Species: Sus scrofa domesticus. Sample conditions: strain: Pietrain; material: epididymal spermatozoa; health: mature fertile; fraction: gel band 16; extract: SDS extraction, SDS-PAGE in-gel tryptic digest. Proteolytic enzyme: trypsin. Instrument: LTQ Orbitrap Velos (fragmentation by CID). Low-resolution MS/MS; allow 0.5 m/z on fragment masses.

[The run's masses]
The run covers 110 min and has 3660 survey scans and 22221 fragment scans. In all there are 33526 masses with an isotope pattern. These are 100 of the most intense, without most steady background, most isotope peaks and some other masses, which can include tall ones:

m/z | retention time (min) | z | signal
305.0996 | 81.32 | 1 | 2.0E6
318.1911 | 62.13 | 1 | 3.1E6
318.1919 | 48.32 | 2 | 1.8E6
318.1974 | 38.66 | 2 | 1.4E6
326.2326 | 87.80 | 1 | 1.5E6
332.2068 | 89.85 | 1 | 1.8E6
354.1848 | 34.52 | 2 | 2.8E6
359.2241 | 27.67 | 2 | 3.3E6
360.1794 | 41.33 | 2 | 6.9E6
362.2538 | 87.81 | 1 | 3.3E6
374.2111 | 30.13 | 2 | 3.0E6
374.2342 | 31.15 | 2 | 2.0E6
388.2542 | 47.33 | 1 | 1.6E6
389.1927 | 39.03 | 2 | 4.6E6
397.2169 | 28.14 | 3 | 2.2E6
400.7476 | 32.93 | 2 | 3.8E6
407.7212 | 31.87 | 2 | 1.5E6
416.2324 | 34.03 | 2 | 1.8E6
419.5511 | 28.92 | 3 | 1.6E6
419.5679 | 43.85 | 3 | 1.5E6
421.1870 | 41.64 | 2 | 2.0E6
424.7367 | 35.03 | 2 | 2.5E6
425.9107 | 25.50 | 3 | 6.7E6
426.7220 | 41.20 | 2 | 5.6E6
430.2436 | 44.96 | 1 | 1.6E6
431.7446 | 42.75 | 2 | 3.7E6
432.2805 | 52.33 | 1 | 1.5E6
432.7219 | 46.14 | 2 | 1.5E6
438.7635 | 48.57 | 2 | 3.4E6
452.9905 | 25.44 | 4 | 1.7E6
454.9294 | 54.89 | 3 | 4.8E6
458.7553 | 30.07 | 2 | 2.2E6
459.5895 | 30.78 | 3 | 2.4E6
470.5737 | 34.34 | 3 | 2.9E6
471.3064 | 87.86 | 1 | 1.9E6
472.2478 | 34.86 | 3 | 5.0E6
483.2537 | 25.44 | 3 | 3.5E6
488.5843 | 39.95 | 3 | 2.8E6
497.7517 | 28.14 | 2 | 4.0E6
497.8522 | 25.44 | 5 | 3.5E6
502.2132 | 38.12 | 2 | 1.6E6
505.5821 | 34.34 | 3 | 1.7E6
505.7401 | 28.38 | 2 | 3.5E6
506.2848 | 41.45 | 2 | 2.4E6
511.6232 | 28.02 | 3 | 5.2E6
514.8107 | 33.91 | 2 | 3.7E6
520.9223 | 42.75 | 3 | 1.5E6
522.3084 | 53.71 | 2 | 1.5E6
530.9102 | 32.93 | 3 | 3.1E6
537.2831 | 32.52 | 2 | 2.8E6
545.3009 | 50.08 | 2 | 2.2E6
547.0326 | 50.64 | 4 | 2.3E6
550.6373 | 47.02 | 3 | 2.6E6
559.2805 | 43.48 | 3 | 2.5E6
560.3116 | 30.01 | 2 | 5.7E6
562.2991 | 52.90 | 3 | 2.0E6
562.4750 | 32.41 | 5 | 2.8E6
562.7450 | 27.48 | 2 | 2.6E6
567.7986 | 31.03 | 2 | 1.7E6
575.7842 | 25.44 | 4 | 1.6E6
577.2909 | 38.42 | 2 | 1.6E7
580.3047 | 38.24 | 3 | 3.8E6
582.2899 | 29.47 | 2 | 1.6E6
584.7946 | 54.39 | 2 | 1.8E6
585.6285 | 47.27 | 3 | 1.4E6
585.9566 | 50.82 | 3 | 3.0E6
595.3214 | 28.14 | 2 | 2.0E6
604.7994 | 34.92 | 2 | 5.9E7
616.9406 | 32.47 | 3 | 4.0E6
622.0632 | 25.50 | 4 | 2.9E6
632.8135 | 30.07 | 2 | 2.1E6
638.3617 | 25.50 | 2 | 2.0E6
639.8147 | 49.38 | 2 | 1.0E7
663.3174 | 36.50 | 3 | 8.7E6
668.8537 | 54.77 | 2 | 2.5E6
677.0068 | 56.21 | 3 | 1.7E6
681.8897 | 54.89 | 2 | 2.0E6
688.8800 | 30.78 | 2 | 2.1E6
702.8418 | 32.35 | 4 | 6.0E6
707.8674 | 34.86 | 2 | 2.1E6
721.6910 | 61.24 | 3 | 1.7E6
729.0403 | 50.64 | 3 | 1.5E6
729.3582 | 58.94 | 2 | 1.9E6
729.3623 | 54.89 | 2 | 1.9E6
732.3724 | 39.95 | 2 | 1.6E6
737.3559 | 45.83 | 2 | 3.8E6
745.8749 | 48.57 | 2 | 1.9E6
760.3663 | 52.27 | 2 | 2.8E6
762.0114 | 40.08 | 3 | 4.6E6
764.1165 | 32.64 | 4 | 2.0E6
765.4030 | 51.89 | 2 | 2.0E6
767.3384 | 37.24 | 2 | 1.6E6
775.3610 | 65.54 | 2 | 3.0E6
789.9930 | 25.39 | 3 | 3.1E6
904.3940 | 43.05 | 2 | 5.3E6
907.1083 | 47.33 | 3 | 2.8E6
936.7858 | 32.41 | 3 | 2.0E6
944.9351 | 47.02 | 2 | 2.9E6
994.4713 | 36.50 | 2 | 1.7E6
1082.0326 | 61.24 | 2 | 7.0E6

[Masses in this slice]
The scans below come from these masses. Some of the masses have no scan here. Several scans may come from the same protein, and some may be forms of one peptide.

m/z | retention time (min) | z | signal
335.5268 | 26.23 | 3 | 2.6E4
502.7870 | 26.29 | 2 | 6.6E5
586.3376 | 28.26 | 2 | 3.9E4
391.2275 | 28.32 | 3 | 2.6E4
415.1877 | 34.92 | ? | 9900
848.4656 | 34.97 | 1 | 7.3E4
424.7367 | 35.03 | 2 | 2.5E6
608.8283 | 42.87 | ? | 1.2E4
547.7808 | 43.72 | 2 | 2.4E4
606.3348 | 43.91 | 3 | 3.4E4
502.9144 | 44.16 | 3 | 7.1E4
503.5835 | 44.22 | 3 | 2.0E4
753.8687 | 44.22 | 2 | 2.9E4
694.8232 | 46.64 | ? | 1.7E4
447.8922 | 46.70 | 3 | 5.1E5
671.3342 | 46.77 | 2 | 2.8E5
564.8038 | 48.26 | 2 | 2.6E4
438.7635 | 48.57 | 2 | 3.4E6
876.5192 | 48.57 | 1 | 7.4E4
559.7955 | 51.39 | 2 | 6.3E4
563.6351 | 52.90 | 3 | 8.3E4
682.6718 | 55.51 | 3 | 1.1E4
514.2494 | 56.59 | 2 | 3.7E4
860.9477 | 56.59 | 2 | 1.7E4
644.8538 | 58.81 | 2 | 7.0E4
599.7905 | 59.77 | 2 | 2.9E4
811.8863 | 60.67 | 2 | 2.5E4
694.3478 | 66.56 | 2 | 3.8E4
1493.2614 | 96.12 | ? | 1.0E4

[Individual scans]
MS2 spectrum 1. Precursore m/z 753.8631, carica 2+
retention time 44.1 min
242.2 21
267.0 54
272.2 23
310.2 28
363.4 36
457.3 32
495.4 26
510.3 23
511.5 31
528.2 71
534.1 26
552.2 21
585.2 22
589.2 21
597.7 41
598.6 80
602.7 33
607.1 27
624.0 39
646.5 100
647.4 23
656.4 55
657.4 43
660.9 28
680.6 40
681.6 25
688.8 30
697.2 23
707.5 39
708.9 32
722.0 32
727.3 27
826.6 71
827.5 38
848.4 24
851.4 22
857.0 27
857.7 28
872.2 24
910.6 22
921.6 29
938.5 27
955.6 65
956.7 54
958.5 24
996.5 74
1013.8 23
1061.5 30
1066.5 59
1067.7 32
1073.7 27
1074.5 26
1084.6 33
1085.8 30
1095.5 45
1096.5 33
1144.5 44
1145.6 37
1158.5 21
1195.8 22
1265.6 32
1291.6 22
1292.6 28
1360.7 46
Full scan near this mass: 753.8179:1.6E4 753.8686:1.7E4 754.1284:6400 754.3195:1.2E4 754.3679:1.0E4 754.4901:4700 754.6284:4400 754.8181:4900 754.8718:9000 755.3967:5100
ID: MYQEEGLKAFYK [90%]
Source protein: Solute carrier family 25 member 3 (SLC25A3, A0A287BGP7)
Interpreted peaks: 310.2 (y2); 457.3 (y3); 528.2 (y4); 656.4 (y5); 826.6 (y7); 955.6 (y8); 1084.6 (y9); 607.1 (y10^2+); 688.8 (y11^2+); 552.2 (b4); 851.4 (b7); 1360.7 (b11); 510.3 (y4-H2O); 938.5 (y8-NH3); 267.0 (a2); 534.1 (b4-H2O or y9-H2O^2+); 827.5 (y7 isotope)

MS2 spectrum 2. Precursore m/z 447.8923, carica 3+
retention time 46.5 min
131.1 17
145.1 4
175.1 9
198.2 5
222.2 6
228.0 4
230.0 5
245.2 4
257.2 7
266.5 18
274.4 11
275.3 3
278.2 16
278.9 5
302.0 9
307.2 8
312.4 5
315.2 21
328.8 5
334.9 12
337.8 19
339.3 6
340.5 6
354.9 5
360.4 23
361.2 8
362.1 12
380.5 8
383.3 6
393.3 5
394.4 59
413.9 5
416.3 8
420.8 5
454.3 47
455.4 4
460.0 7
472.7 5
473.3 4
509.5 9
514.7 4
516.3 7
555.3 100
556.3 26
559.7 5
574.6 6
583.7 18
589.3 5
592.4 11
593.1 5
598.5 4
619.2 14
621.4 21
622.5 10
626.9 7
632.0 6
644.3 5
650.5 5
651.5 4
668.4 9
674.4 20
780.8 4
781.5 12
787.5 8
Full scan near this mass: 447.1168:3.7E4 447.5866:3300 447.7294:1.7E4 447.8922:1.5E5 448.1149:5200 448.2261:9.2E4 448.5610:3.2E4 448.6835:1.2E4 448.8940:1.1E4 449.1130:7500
ID: SARPFDLTFC[+57.0215]K [99%]
Source protein: Inactive ribonuclease-like protein 10 (RNASE10, Q8SPJ0)
Interpreted peaks: 307.2 (y2); 454.3 (y3); 555.3 (y4); 278.2 (y4^2+); 668.4 (y5); 334.9 (y5^2+); 592.4 (y9^2+); 315.2 (b3); 674.4 (b6); 337.8 (b6^2+); 787.5 (b7); 394.4 (b7^2+); 598.5 (b10^2+); 509.5 (b9-H2O^2+); 131.1 (a2); 455.4 (y3 isotope); 556.3 (y4 isotope)

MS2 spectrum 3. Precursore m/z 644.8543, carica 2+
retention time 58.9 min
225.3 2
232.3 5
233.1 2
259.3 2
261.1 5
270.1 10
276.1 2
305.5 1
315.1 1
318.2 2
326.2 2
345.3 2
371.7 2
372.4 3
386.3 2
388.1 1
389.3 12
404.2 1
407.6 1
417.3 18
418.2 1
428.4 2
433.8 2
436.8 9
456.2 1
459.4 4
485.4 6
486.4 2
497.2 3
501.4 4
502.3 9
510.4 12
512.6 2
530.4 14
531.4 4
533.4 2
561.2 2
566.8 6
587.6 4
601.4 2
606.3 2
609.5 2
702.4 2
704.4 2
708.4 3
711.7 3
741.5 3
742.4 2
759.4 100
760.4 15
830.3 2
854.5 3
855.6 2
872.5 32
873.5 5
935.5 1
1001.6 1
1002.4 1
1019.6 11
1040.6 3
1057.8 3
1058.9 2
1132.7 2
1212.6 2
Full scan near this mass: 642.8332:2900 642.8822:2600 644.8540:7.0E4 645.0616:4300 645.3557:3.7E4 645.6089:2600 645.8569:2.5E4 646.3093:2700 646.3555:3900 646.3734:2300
ID: GVIFIN[+0.9840]GQNLGR [95%]
Source protein: Uncharacterized protein (LOC110255463, I3LVS2)
Interpreted peaks: 232.3 (y2); 345.3 (y3); 459.4 (y4); 587.6 (y5); 759.4 (y7); 872.5 (y8); 436.8 (y8^2+); 1019.6 (y9); 510.4 (y9^2+); 1132.7 (y10); 270.1 (b3); 417.3 (b4); 530.4 (b5); 702.4 (b7); 1057.8 (b10); 741.5 (y7-H2O); 854.5 (y8-H2O); 1040.6 (b10-NH3); 389.3 (a4); 502.3 (a5); 418.2 (b4 isotope); 531.4 (b5 isotope); 760.4 (y7 isotope); 873.5 (y8 isotope); 1058.9 (b10 isotope)

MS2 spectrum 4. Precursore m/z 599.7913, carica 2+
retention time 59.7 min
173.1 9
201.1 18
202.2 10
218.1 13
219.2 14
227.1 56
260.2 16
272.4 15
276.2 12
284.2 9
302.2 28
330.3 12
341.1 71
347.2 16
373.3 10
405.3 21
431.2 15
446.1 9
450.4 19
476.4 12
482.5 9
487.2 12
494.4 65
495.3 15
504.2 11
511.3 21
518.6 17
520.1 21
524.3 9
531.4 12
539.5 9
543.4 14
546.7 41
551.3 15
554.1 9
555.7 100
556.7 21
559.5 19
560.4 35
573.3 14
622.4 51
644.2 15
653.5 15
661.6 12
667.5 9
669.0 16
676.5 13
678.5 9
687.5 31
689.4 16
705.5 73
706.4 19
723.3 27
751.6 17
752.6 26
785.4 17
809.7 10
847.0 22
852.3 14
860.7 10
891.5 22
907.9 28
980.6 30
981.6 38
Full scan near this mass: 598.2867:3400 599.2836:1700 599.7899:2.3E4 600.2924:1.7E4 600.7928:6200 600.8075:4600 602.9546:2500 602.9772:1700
ID: M[+15.9949]AAGETQLYAK [99%]
Source protein: Ubiquitin-associated and SH3 domain-containing protein A (A0A4X1TDT3)
Interpreted peaks: 218.1 (y2); 494.4 (y4); 622.4 (y5); 723.3 (y6); 852.3 (y7); 980.6 (y9); 219.2 (b2); 347.2 (b4); 705.5 (b7); 981.6 (b9); 687.5 (b7-H2O); 201.1 (b2-H2O or y2-NH3); 476.4 (y4-H2O or b5); 495.3 (y4 isotope); 706.4 (b7 isotope)

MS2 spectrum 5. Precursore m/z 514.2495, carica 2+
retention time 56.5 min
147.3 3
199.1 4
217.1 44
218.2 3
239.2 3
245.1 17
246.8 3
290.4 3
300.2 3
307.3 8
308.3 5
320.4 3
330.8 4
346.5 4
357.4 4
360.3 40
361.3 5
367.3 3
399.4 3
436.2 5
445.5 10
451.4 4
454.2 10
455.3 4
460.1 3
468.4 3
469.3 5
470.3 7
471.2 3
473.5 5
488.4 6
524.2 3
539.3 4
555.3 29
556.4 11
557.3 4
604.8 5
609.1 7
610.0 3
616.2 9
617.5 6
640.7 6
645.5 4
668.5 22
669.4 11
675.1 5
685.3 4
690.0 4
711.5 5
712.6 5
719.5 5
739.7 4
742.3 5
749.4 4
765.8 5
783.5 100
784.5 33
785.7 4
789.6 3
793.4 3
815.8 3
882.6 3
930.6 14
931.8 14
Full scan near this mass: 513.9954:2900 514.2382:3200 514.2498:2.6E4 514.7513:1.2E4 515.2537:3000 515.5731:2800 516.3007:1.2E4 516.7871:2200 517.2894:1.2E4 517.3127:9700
Against scan 2, the neutral mass is about 314.17 Da lighter. Recurring here: scan 2's y2, y3, y4 and y5. Shifted by that mass: scan 2's b6 to 360.3 (b3 here), b7 to 473.5 (b4 here).
ID: PFDLTFC[+57.0215]K [99%]
Source protein: Inactive ribonuclease-like protein 10 (RNASE10, Q8SPJ0)
Interpreted peaks: 147.3 (y1); 307.3 (y2); 454.2 (y3); 555.3 (y4); 668.5 (y5); 783.5 (y6); 930.6 (y7); 245.1 (b2); 360.3 (b3); 473.5 (b4); 217.1 (a2); 361.3 (b3 isotope); 669.4 (y5 isotope); 784.5 (y6 isotope)

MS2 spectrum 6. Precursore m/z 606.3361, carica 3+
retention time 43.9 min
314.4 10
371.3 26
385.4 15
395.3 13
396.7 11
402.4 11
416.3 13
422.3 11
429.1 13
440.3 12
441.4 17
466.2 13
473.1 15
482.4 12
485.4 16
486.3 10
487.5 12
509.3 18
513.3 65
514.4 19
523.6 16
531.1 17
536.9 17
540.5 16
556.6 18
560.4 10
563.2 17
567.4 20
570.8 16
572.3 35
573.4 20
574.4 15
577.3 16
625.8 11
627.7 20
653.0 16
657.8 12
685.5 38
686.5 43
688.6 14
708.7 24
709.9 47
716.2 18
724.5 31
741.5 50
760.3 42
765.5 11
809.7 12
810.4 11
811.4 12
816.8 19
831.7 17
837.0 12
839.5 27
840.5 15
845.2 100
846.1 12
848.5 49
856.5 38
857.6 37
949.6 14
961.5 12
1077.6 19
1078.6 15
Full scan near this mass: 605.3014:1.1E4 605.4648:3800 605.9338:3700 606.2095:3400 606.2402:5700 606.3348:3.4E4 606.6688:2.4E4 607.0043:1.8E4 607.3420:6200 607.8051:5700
ID: KGLTGDIYLDNNPLRK [99%]
Source protein: Uncharacterized protein (LOC110255463, I3LVS2)
Interpreted peaks: 513.3 (y4); 741.5 (y6); 371.3 (y6^2+); 856.5 (y7); 485.4 (y8^2+); 709.9 (y12^2+); 760.3 (y13^2+); 816.8 (y14^2+); 845.2 (y15^2+); 572.3 (b6); 685.5 (b7); 848.5 (b8); 653.0 (b12^2+); 724.5 (y6-NH3); 839.5 (y7-NH3); 514.4 (y4 isotope); 840.5 (y7-NH3 isotope)

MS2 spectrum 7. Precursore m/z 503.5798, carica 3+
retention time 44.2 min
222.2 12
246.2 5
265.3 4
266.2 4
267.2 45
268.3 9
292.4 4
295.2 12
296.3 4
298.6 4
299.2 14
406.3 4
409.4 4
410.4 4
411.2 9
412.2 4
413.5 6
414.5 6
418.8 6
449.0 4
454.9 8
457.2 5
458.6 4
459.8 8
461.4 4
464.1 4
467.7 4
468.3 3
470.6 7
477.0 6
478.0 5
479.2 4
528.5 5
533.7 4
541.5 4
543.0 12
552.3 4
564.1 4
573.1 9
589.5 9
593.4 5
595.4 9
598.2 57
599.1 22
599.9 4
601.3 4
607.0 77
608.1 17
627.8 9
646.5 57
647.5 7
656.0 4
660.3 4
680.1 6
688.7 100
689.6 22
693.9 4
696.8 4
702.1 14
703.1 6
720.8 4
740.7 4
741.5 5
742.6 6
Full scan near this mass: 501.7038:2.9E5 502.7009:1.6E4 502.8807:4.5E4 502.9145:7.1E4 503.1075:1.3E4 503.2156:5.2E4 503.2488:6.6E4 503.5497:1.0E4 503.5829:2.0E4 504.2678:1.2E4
ID: MYQEEGLKAFYK picked at isotope +2 [80%] or MYQ[+0.9840]EEGLKAFYK picked at isotope +1 [10%]
The extra dalton could be deamidation or an isotope peak.
Source protein: Solute carrier family 25 member 3 (SLC25A3, A0A287BGP7)
Interpreted peaks (first sequence): 457.2 (y3); 543.0 (y9^2+); 607.0 (y10^2+); 688.7 (y11^2+); 295.2 (b2); 552.3 (b4); 267.2 (a2)

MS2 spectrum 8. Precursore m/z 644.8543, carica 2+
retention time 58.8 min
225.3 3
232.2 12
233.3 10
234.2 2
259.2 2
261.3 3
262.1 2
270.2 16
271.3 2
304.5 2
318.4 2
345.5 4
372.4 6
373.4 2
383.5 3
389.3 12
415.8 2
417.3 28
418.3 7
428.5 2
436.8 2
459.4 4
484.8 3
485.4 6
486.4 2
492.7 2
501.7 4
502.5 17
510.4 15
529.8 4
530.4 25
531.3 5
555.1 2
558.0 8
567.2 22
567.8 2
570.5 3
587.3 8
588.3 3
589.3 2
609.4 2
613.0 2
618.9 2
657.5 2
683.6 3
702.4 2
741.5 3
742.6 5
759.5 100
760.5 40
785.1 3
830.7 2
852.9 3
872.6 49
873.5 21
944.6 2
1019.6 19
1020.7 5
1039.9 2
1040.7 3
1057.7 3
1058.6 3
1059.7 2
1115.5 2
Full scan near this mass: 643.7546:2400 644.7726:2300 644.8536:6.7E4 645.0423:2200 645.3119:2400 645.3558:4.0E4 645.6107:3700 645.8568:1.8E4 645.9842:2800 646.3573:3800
The same precursor as scan 3 and at about the same time. Recurring here: scan 3's y3, y4, y5, y7, y8, y8^2+, y9 and y9^2+.
ID: GVIFIN[+0.9840]GQNLGR [95%]
Source protein: Uncharacterized protein (LOC110255463, I3LVS2)
Interpreted peaks: 232.2 (y2); 345.5 (y3); 459.4 (y4); 587.3 (y5); 759.5 (y7); 872.6 (y8); 436.8 (y8^2+); 1019.6 (y9); 510.4 (y9^2+); 567.2 (y10^2+); 270.2 (b3); 417.3 (b4); 530.4 (b5); 702.4 (b7); 944.6 (b9); 1057.7 (b10); 570.5 (y5-NH3); 741.5 (y7-H2O); 1040.7 (b10-NH3); 389.3 (a4); 502.5 (a5); 418.3 (b4 isotope); 531.3 (b5 isotope); 588.3 (y5 isotope); 760.5 (y7 isotope); 873.5 (y8 isotope); 1020.7 (y9 isotope); 1058.6 (b10 isotope)

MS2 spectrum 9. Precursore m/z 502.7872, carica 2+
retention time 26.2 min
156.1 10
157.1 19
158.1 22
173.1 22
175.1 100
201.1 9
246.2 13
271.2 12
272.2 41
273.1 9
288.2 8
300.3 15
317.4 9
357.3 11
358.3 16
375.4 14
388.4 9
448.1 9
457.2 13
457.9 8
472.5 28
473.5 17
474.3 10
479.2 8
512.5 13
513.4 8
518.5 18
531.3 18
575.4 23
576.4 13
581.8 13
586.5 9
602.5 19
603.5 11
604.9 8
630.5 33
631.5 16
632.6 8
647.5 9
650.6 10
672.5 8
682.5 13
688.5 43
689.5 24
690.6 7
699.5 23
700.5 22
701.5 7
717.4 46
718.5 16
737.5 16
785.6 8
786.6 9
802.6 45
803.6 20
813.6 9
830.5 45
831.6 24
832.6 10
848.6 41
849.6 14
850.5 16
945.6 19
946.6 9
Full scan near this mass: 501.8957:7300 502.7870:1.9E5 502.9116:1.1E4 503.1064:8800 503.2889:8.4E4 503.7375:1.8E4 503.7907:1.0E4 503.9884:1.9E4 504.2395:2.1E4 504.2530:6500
ID: RC[+57.0215]LTVSIR [99%]
Source protein: UPAR/Ly6 domain-containing protein (A0A8D1YW18)
Interpreted peaks: 175.1 (y1); 288.2 (y2); 375.4 (y3); 575.4 (y5); 688.5 (y6); 848.6 (y7); 531.3 (b4); 630.5 (b5); 717.4 (b6); 830.5 (b7); 158.1 (y1-NH3); 271.2 (y2-NH3); 357.3 (y3-H2O); 358.3 (y3-NH3); 699.5 (b6-H2O); 602.5 (a5); 631.5 (b5 isotope); 689.5 (y6 isotope); 718.5 (b6 isotope); 849.6 (y7 isotope)

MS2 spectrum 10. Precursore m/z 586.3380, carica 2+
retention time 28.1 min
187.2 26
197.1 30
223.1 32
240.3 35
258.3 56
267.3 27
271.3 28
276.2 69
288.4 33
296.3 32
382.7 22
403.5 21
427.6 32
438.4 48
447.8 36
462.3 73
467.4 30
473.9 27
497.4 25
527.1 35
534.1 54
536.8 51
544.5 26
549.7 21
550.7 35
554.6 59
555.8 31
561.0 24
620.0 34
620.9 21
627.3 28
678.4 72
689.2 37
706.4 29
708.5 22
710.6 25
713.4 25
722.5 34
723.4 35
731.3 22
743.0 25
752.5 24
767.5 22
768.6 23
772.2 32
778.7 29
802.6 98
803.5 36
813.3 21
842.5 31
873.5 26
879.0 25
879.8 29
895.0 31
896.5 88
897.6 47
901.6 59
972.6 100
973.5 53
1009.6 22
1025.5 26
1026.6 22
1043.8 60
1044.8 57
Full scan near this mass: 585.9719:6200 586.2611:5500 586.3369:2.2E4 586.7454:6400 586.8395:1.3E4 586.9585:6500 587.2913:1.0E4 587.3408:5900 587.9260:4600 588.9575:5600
ID: KAAVNLLGEEK [99%]
Source protein: Receptor expression-enhancing protein (A0A4X1U2A9)
Interpreted peaks: 276.2 (y2); 462.3 (y4); 288.4 (y5^2+); 802.6 (y7); 901.6 (y8); 972.6 (y9); 1043.8 (y10); 271.3 (b3); 710.6 (b7); 767.5 (b8); 896.5 (b9); 467.4 (b5-NH3); 803.5 (y7 isotope); 897.6 (b9 isotope); 973.5 (y9 isotope)

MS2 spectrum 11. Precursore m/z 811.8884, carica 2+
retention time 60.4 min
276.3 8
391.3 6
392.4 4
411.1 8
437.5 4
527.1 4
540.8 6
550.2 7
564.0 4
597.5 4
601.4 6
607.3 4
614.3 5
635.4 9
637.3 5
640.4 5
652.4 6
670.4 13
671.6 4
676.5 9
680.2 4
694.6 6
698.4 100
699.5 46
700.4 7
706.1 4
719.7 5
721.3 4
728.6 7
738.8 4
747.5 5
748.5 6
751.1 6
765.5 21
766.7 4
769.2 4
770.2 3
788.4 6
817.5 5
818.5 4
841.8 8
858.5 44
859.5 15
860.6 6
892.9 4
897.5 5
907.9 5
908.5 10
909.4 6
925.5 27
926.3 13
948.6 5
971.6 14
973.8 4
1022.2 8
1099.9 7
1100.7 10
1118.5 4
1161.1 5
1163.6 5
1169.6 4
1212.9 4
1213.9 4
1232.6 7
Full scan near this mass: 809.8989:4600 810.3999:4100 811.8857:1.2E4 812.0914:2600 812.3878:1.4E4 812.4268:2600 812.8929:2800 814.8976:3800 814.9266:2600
ID: SC[+57.0215]YLQLC[+57.0215]PPLDTR [99%]
Source protein: Golgi associated RAB2 interactor protein-like Rab2B-binding domain-containing protein (A0A4X1TJY4)
Interpreted peaks: 276.3 (y2); 391.3 (y3); 601.4 (y5); 698.4 (y6); 858.5 (y7); 971.6 (y8); 652.4 (b5); 765.5 (b6); 925.5 (b7); 1232.6 (b10); 635.4 (b5-NH3); 748.5 (b6-NH3); 908.5 (b7-NH3); 699.5 (y6 isotope); 766.7 (b6 isotope); 859.5 (y7 isotope); 909.4 (b7-NH3 isotope); 926.3 (b7 isotope)

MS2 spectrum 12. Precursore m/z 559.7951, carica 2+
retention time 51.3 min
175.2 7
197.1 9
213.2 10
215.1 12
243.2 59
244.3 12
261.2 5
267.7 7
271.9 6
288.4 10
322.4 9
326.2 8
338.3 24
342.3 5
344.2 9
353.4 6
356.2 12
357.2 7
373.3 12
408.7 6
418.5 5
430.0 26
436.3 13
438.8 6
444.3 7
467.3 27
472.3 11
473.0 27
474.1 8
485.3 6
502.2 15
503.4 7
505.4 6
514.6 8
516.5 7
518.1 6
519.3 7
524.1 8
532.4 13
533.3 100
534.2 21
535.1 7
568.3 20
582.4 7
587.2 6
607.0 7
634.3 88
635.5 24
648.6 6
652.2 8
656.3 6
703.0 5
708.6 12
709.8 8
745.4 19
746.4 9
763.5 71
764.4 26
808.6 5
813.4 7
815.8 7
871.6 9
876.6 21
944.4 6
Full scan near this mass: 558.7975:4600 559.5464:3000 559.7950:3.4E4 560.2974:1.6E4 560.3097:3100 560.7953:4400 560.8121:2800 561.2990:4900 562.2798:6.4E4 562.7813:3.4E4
ID: ELLETPNFR [99%]
Source protein: Glycerol-3-phosphate dehydrogenase [NAD(+)] (A0A8D0YWL6)
Interpreted peaks: 175.2 (y1); 322.4 (y2); 436.3 (y3); 533.3 (y4); 634.3 (y5); 763.5 (y6); 876.6 (y7); 243.2 (b2); 356.2 (b3); 485.3 (b4); 944.4 (b8); 745.4 (y6-H2O); 338.3 (b3-H2O); 467.3 (b4-H2O); 568.3 (b5-H2O); 215.1 (a2); 534.2 (y4 isotope); 635.5 (y5 isotope); 746.4 (y6-H2O isotope); 764.4 (y6 isotope)

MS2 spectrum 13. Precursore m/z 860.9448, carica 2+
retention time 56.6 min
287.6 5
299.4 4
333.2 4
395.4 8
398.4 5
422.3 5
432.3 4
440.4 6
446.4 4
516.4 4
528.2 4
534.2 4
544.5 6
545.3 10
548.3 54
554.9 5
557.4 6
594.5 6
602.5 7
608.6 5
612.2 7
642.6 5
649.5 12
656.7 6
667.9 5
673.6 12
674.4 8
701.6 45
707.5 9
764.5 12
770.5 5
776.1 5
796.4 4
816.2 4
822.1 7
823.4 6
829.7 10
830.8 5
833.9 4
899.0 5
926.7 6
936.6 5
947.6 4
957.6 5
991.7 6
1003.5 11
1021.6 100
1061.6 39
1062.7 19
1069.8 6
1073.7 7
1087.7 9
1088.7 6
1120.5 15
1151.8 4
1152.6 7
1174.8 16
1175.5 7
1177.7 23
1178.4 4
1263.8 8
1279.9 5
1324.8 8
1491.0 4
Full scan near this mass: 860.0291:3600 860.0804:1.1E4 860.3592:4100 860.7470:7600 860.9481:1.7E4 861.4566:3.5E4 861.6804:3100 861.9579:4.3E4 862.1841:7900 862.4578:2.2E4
ID: TATLASDPSLGLQAYGR [90%]
Source protein: Regulator of G-protein signaling 22 (A0A8D0V3Z3)
Interpreted peaks: 395.4 (y3); 594.5 (y5); 707.5 (y6); 764.5 (y7); 1061.6 (y10); 1263.8 (y12); 667.9 (y13^2+); 545.3 (b6); 957.6 (b10); 947.6 (y9-NH3); 440.4 (b5-H2O); 1062.7 (y10 isotope)

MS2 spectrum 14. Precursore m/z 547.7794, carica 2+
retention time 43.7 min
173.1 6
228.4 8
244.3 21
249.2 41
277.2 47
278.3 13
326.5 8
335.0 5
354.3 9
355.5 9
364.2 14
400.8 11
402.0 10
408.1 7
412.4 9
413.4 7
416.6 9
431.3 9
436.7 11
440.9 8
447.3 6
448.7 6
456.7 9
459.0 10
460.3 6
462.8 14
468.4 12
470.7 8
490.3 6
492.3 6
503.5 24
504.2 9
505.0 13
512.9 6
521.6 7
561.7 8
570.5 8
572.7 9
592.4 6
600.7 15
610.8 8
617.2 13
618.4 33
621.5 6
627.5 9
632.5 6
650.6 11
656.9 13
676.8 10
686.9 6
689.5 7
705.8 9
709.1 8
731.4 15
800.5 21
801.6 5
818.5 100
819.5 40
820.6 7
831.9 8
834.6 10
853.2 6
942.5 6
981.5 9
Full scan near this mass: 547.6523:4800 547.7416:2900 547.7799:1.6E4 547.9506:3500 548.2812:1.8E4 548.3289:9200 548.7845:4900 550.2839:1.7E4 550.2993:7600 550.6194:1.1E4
ID: IYSLDMQPK [99%]
Source protein: Uncharacterized protein (LOC110255463, I3LVS2)
Interpreted peaks: 244.3 (y2); 618.4 (y5); 731.4 (y6); 818.5 (y7); 981.5 (y8); 277.2 (b2); 364.2 (b3); 592.4 (b5); 354.3 (y3-H2O); 800.5 (y7-H2O); 249.2 (a2); 801.6 (y7-H2O isotope); 819.5 (y7 isotope)

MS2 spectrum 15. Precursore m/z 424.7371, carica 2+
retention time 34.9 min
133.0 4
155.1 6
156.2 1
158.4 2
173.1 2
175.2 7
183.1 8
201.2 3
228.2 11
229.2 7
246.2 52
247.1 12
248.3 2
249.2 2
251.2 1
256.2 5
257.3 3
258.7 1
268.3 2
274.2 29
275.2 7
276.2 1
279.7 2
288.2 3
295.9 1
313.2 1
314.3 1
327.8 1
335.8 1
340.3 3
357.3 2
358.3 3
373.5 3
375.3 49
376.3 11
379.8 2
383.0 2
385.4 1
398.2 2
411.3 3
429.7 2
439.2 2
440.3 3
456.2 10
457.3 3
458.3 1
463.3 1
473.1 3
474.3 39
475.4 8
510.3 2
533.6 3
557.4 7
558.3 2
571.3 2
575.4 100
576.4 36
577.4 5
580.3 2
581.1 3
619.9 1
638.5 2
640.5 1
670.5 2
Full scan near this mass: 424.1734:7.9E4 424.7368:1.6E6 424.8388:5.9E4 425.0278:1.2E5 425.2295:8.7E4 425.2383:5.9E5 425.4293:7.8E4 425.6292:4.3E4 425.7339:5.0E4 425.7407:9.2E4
Against scan 9, this peptide measures about 156.10 Da lighter. Recurring here: scan 9's y1, y2, y3 and y5.
ID: C[+57.0215]LTVSIR [98%]
Source protein: UPAR/Ly6 domain-containing protein (A0A8D1YW18)
Interpreted peaks: 175.2 (y1); 288.2 (y2); 375.3 (y3); 474.3 (y4); 575.4 (y5); 274.2 (b2); 358.3 (y3-NH3); 557.4 (y5-H2O); 256.2 (b2-H2O); 456.2 (b4-H2O); 133.0 (a1); 246.2 (a2); 376.3 (y3 isotope); 475.4 (y4 isotope); 576.4 (y5 isotope)

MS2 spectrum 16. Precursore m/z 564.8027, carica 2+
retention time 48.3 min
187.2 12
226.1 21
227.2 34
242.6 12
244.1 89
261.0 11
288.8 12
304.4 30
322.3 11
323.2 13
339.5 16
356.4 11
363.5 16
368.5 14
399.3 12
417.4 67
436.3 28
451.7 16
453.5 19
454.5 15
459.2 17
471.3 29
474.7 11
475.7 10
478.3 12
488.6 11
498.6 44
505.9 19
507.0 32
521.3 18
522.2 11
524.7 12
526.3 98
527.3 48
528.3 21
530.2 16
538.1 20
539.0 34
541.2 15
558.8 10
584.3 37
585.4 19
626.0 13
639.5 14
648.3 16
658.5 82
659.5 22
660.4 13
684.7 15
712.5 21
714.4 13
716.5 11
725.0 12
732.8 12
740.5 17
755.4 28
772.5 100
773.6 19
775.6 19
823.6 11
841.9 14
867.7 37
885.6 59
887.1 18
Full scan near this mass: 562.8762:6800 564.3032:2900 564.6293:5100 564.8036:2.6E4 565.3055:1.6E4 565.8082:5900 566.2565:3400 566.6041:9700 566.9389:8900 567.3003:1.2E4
ID: DQLNLQLER [99%]
Source protein: Cilia- and flagella-associated protein 157 (CFAP157, F1RS10)
Interpreted peaks: 304.4 (y2); 417.4 (y3); 658.5 (y5); 772.5 (y6); 885.6 (y7); 244.1 (b2); 471.3 (b4); 584.3 (b5); 712.5 (b6); 755.4 (y6-NH3); 226.1 (b2-H2O); 585.4 (b5 isotope); 659.5 (y5 isotope); 773.6 (y6 isotope)

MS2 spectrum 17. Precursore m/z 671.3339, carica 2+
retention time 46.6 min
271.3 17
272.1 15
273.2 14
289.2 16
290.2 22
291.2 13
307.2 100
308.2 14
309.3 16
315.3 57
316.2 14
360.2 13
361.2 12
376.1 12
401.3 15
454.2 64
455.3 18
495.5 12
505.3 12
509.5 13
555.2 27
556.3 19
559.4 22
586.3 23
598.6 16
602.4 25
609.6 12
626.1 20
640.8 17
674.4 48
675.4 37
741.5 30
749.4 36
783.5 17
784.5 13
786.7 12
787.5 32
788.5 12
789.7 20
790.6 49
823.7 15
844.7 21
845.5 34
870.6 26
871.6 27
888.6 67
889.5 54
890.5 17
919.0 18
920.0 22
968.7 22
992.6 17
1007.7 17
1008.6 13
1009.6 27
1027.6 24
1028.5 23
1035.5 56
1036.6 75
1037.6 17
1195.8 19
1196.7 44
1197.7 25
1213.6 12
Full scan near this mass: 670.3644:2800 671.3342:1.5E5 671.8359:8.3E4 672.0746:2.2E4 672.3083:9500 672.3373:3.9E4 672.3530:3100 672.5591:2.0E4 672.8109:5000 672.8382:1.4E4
The same neutral mass as scan 2, in a different charge state and at about the same time. Recurring here: that scan's b3, b6, b7, y2, y3 and y4.
ID: SARPFDLTFC[+57.0215]K [99%]
Source protein: Inactive ribonuclease-like protein 10 (RNASE10, Q8SPJ0)
Interpreted peaks: 307.2 (y2); 454.2 (y3); 555.2 (y4); 783.5 (y6); 1027.6 (y8); 315.3 (b3); 559.4 (b5); 674.4 (b6); 787.5 (b7); 888.6 (b8); 1035.5 (b9); 289.2 (y2-H2O); 290.2 (y2-NH3); 870.6 (b8-H2O); 455.3 (y3 isotope); 788.5 (b7 isotope)

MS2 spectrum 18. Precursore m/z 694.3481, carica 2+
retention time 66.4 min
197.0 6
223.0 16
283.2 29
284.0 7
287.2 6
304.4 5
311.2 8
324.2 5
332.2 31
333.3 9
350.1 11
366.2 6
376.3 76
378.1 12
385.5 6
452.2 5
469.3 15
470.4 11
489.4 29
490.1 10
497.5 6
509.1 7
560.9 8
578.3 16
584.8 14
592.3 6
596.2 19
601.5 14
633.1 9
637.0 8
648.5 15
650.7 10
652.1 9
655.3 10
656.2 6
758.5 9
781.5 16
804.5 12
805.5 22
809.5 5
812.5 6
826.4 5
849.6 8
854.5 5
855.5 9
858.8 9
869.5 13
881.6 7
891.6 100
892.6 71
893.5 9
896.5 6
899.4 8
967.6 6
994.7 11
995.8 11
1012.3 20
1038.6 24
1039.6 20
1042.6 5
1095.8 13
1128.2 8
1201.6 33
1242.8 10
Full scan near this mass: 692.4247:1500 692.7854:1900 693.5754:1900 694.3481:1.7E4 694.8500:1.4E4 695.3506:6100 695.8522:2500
ID: VSYFSEWITQK [99%]
Source protein: tryptase (LOC100515176, A0A8D1JED9)
Interpreted peaks: 376.3 (y3); 489.4 (y4); 804.5 (y6); 891.6 (y7); 1038.6 (y8); 1201.6 (y9); 601.5 (y9^2+); 350.1 (b3); 899.4 (b7); 332.2 (b3-H2O); 469.3 (a4); 892.6 (y7 isotope)

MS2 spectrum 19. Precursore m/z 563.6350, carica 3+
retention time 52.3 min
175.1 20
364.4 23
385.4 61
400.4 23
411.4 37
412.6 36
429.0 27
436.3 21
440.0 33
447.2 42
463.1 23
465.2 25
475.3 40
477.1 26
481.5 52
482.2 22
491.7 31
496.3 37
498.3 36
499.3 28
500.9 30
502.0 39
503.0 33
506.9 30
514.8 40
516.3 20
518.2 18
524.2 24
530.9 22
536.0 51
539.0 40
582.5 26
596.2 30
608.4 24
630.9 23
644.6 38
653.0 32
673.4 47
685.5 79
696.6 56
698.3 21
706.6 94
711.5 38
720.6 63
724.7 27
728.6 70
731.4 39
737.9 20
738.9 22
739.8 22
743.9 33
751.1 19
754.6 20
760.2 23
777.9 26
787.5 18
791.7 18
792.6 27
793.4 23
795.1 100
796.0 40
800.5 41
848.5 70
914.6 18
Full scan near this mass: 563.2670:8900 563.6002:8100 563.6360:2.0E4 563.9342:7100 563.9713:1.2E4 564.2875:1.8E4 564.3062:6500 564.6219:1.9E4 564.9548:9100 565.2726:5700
Against scan 6, this peptide measures about 128.10 Da lighter. Recurring here: that scan's b7, b8 and b12^2+. Shifted by that mass: that scan's y4 to 385.4 (y3 here), y7 to 728.6 (y6 here).
ID: KGLTGDIYLDNNPLR [60%]
Source protein: Uncharacterized protein (LOC110255463, I3LVS2), if the peptide is right
Interpreted peaks: 175.1 (y1); 385.4 (y3); 728.6 (y6); 400.4 (b4); 685.5 (b7); 848.5 (b8); 539.0 (b10^2+); 596.2 (b11^2+); 653.0 (b12^2+); 481.5 (b9^2+ or y4-H2O)

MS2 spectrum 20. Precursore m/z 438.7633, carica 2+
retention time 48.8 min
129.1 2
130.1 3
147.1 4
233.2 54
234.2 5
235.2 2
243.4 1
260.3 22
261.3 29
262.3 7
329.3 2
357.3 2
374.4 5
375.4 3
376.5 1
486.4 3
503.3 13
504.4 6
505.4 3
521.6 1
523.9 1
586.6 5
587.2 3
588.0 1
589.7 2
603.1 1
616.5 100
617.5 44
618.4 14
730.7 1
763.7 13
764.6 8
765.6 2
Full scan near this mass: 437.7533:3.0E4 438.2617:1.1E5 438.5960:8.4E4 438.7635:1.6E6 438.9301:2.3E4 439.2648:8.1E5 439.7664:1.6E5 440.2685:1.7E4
ID: IFLQDIK [90%]
Source protein: Ferritin (FTH1, A0A8D1KMQ5)
Interpreted peaks: 147.1 (y1); 260.3 (y2); 375.4 (y3); 503.3 (y4); 616.5 (y5); 763.7 (y6); 261.3 (b2); 374.4 (b3); 129.1 (y1-H2O); 130.1 (y1-NH3); 486.4 (y4-NH3); 233.2 (a2); 376.5 (y3 isotope); 764.6 (y6 isotope)

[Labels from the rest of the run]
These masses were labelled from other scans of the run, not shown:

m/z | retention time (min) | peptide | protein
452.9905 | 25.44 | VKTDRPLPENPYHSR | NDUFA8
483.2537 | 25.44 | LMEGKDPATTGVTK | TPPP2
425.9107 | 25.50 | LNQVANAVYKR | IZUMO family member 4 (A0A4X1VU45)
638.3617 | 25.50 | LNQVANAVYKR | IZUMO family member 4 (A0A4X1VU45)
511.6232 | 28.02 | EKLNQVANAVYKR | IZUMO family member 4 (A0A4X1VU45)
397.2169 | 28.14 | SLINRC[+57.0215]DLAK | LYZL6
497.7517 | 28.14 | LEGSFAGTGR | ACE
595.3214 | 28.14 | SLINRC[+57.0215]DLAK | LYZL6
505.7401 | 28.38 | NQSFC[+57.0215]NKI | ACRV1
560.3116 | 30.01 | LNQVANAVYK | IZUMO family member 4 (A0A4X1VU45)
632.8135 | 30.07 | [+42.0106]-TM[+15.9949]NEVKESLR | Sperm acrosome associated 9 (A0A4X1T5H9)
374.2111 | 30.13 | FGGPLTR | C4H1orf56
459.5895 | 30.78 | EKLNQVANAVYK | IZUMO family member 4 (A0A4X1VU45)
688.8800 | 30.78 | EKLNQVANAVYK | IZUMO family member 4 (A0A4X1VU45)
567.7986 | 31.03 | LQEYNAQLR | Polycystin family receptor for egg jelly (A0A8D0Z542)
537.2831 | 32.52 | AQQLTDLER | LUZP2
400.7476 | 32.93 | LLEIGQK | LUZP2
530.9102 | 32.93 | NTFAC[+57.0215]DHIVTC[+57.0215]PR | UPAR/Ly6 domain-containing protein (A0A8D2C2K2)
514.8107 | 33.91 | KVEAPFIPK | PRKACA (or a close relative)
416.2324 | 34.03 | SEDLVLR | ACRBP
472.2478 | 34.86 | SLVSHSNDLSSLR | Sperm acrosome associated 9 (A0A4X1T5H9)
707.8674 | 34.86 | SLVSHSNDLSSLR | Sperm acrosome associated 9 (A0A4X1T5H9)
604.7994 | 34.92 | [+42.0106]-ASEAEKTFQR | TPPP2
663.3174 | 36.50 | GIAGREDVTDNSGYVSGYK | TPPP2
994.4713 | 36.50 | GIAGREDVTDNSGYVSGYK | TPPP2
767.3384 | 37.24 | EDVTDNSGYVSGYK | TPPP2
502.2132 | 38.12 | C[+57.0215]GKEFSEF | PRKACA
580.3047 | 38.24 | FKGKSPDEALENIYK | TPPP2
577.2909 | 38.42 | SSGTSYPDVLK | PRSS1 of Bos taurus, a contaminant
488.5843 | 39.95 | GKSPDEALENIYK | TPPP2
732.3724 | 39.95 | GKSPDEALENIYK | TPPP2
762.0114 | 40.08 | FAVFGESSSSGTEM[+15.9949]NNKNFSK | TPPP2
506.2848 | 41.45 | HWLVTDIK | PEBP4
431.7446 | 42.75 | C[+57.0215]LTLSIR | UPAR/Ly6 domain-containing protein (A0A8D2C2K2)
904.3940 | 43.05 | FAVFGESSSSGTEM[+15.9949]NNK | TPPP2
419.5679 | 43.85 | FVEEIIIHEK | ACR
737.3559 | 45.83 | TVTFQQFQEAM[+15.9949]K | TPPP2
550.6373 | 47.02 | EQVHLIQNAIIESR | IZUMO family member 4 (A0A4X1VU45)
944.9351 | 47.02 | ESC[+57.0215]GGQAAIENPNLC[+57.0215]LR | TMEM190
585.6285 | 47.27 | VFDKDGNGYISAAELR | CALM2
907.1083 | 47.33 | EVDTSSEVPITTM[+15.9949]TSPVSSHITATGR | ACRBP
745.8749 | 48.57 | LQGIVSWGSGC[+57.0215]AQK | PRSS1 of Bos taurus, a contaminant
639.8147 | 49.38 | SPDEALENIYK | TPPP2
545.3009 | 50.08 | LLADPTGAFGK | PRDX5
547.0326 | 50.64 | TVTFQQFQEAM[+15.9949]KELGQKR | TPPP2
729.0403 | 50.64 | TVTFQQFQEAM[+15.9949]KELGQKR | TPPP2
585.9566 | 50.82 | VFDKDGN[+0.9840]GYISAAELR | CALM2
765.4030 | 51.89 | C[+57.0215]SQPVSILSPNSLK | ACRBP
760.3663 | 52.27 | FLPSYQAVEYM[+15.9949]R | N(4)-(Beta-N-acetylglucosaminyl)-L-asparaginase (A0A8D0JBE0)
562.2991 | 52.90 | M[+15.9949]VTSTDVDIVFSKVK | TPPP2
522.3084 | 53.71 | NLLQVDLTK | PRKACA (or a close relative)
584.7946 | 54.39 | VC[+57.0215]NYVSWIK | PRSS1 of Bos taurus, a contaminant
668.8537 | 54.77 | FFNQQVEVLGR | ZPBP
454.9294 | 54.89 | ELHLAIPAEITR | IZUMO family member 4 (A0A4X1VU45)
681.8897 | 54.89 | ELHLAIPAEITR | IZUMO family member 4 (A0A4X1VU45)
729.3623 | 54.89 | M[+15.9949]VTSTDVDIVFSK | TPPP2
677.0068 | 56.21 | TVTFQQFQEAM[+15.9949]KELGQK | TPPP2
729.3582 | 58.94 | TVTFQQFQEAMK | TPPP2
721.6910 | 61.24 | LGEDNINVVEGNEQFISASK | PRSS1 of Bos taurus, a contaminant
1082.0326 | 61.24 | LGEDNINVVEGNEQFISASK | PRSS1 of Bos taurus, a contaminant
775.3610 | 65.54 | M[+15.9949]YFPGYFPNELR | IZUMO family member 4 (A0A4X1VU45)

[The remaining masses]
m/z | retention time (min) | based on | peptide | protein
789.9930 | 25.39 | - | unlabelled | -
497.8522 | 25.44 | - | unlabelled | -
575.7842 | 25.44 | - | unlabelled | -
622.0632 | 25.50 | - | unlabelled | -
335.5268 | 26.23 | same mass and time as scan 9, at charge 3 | RC[+57.0215]LTVSIR | UPAR/Ly6 domain-containing protein (A0A8D1YW18)
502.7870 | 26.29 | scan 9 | RC[+57.0215]LTVSIR | UPAR/Ly6 domain-containing protein (A0A8D1YW18)
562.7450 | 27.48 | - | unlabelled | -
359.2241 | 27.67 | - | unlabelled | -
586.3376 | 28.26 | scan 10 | KAAVNLLGEEK | Receptor expression-enhancing protein (A0A4X1U2A9)
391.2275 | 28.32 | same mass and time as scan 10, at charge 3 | KAAVNLLGEEK | Receptor expression-enhancing protein (A0A4X1U2A9)
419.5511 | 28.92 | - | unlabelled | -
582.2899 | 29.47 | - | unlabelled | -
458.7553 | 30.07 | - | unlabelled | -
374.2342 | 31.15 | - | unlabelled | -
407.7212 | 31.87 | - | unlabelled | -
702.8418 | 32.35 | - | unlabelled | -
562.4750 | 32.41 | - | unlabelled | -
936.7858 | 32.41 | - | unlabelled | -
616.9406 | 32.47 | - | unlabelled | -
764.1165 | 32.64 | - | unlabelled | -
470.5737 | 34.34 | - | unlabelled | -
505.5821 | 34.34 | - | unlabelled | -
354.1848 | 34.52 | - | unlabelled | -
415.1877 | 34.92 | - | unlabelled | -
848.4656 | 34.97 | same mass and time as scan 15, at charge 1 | C[+57.0215]LTVSIR | UPAR/Ly6 domain-containing protein (A0A8D1YW18)
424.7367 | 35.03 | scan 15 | C[+57.0215]LTVSIR | UPAR/Ly6 domain-containing protein (A0A8D1YW18)
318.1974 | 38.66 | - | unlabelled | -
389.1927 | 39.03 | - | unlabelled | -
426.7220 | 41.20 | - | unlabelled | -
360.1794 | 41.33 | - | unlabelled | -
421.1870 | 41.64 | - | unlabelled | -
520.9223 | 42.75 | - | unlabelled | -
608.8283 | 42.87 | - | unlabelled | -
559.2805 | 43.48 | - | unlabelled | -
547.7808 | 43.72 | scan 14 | IYSLDMQPK | Uncharacterized protein (I3LVS2)
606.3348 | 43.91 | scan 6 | KGLTGDIYLDNNPLRK | Uncharacterized protein (I3LVS2)
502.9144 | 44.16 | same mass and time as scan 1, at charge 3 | MYQEEGLKAFYK | SLC25A3
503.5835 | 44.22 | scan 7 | MYQEEGLKAFYK picked at isotope +2 (uncertain) | SLC25A3
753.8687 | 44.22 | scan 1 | MYQEEGLKAFYK | SLC25A3
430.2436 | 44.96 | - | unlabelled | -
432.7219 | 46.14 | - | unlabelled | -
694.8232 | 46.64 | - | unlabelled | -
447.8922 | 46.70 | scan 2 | SARPFDLTFC[+57.0215]K | RNASE10
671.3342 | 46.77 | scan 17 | SARPFDLTFC[+57.0215]K | RNASE10
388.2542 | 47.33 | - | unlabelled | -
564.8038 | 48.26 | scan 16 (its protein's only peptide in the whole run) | DQLNLQLER | CFAP157 (rests on one peptide)
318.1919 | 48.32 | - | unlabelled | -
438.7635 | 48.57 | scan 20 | IFLQDIK | FTH1
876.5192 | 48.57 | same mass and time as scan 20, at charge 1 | IFLQDIK | FTH1
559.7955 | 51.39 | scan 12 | ELLETPNFR | Glycerol-3-phosphate dehydrogenase [NAD(+)] (A0A8D0YWL6)
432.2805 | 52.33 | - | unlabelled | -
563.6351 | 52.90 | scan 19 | KGLTGDIYLDNNPLR (uncertain) | Uncharacterized protein (I3LVS2), if the peptide is right
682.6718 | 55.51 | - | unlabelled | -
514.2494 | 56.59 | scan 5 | PFDLTFC[+57.0215]K | RNASE10
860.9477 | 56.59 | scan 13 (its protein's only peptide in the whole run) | TATLASDPSLGLQAYGR | Regulator of G-protein signaling 22 (A0A8D0V3Z3) (rests on one peptide)
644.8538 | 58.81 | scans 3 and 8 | GVIFIN[+0.9840]GQNLGR | Uncharacterized protein (I3LVS2)
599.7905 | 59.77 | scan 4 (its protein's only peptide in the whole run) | M[+15.9949]AAGETQLYAK | Ubiquitin-associated and SH3 domain-containing protein A (A0A4X1TDT3) (rests on one peptide)
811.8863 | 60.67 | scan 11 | SC[+57.0215]YLQLC[+57.0215]PPLDTR | Golgi associated RAB2 interactor protein-like Rab2B-binding domain-containing protein (A0A4X1TJY4)
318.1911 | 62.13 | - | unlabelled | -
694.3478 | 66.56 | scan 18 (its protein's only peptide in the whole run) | VSYFSEWITQK | tryptase (A0A8D1JED9) (rests on one peptide)
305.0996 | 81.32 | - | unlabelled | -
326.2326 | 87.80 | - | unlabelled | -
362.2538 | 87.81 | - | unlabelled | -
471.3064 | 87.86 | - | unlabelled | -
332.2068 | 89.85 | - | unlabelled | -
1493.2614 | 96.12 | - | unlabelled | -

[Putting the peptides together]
- Scans 2, 5 and 17: 2 peptides of Inactive ribonuclease-like protein 10 (RNASE10, Q8SPJ0). These scans cover residues 166-176 of its 213 residues.
- Scans 3, 6, 8 and 14: 3 peptides of Uncharacterized protein (LOC110255463, I3LVS2). These scans cover residues 507-522, 525-533 and 579-590 of its 655 residues. Scan 19 may belong here too.
- Scans 9 and 15: 2 peptides of UPAR/Ly6 domain-containing protein (A0A8D1YW18). These scans cover residues 61-68 of its 165 residues.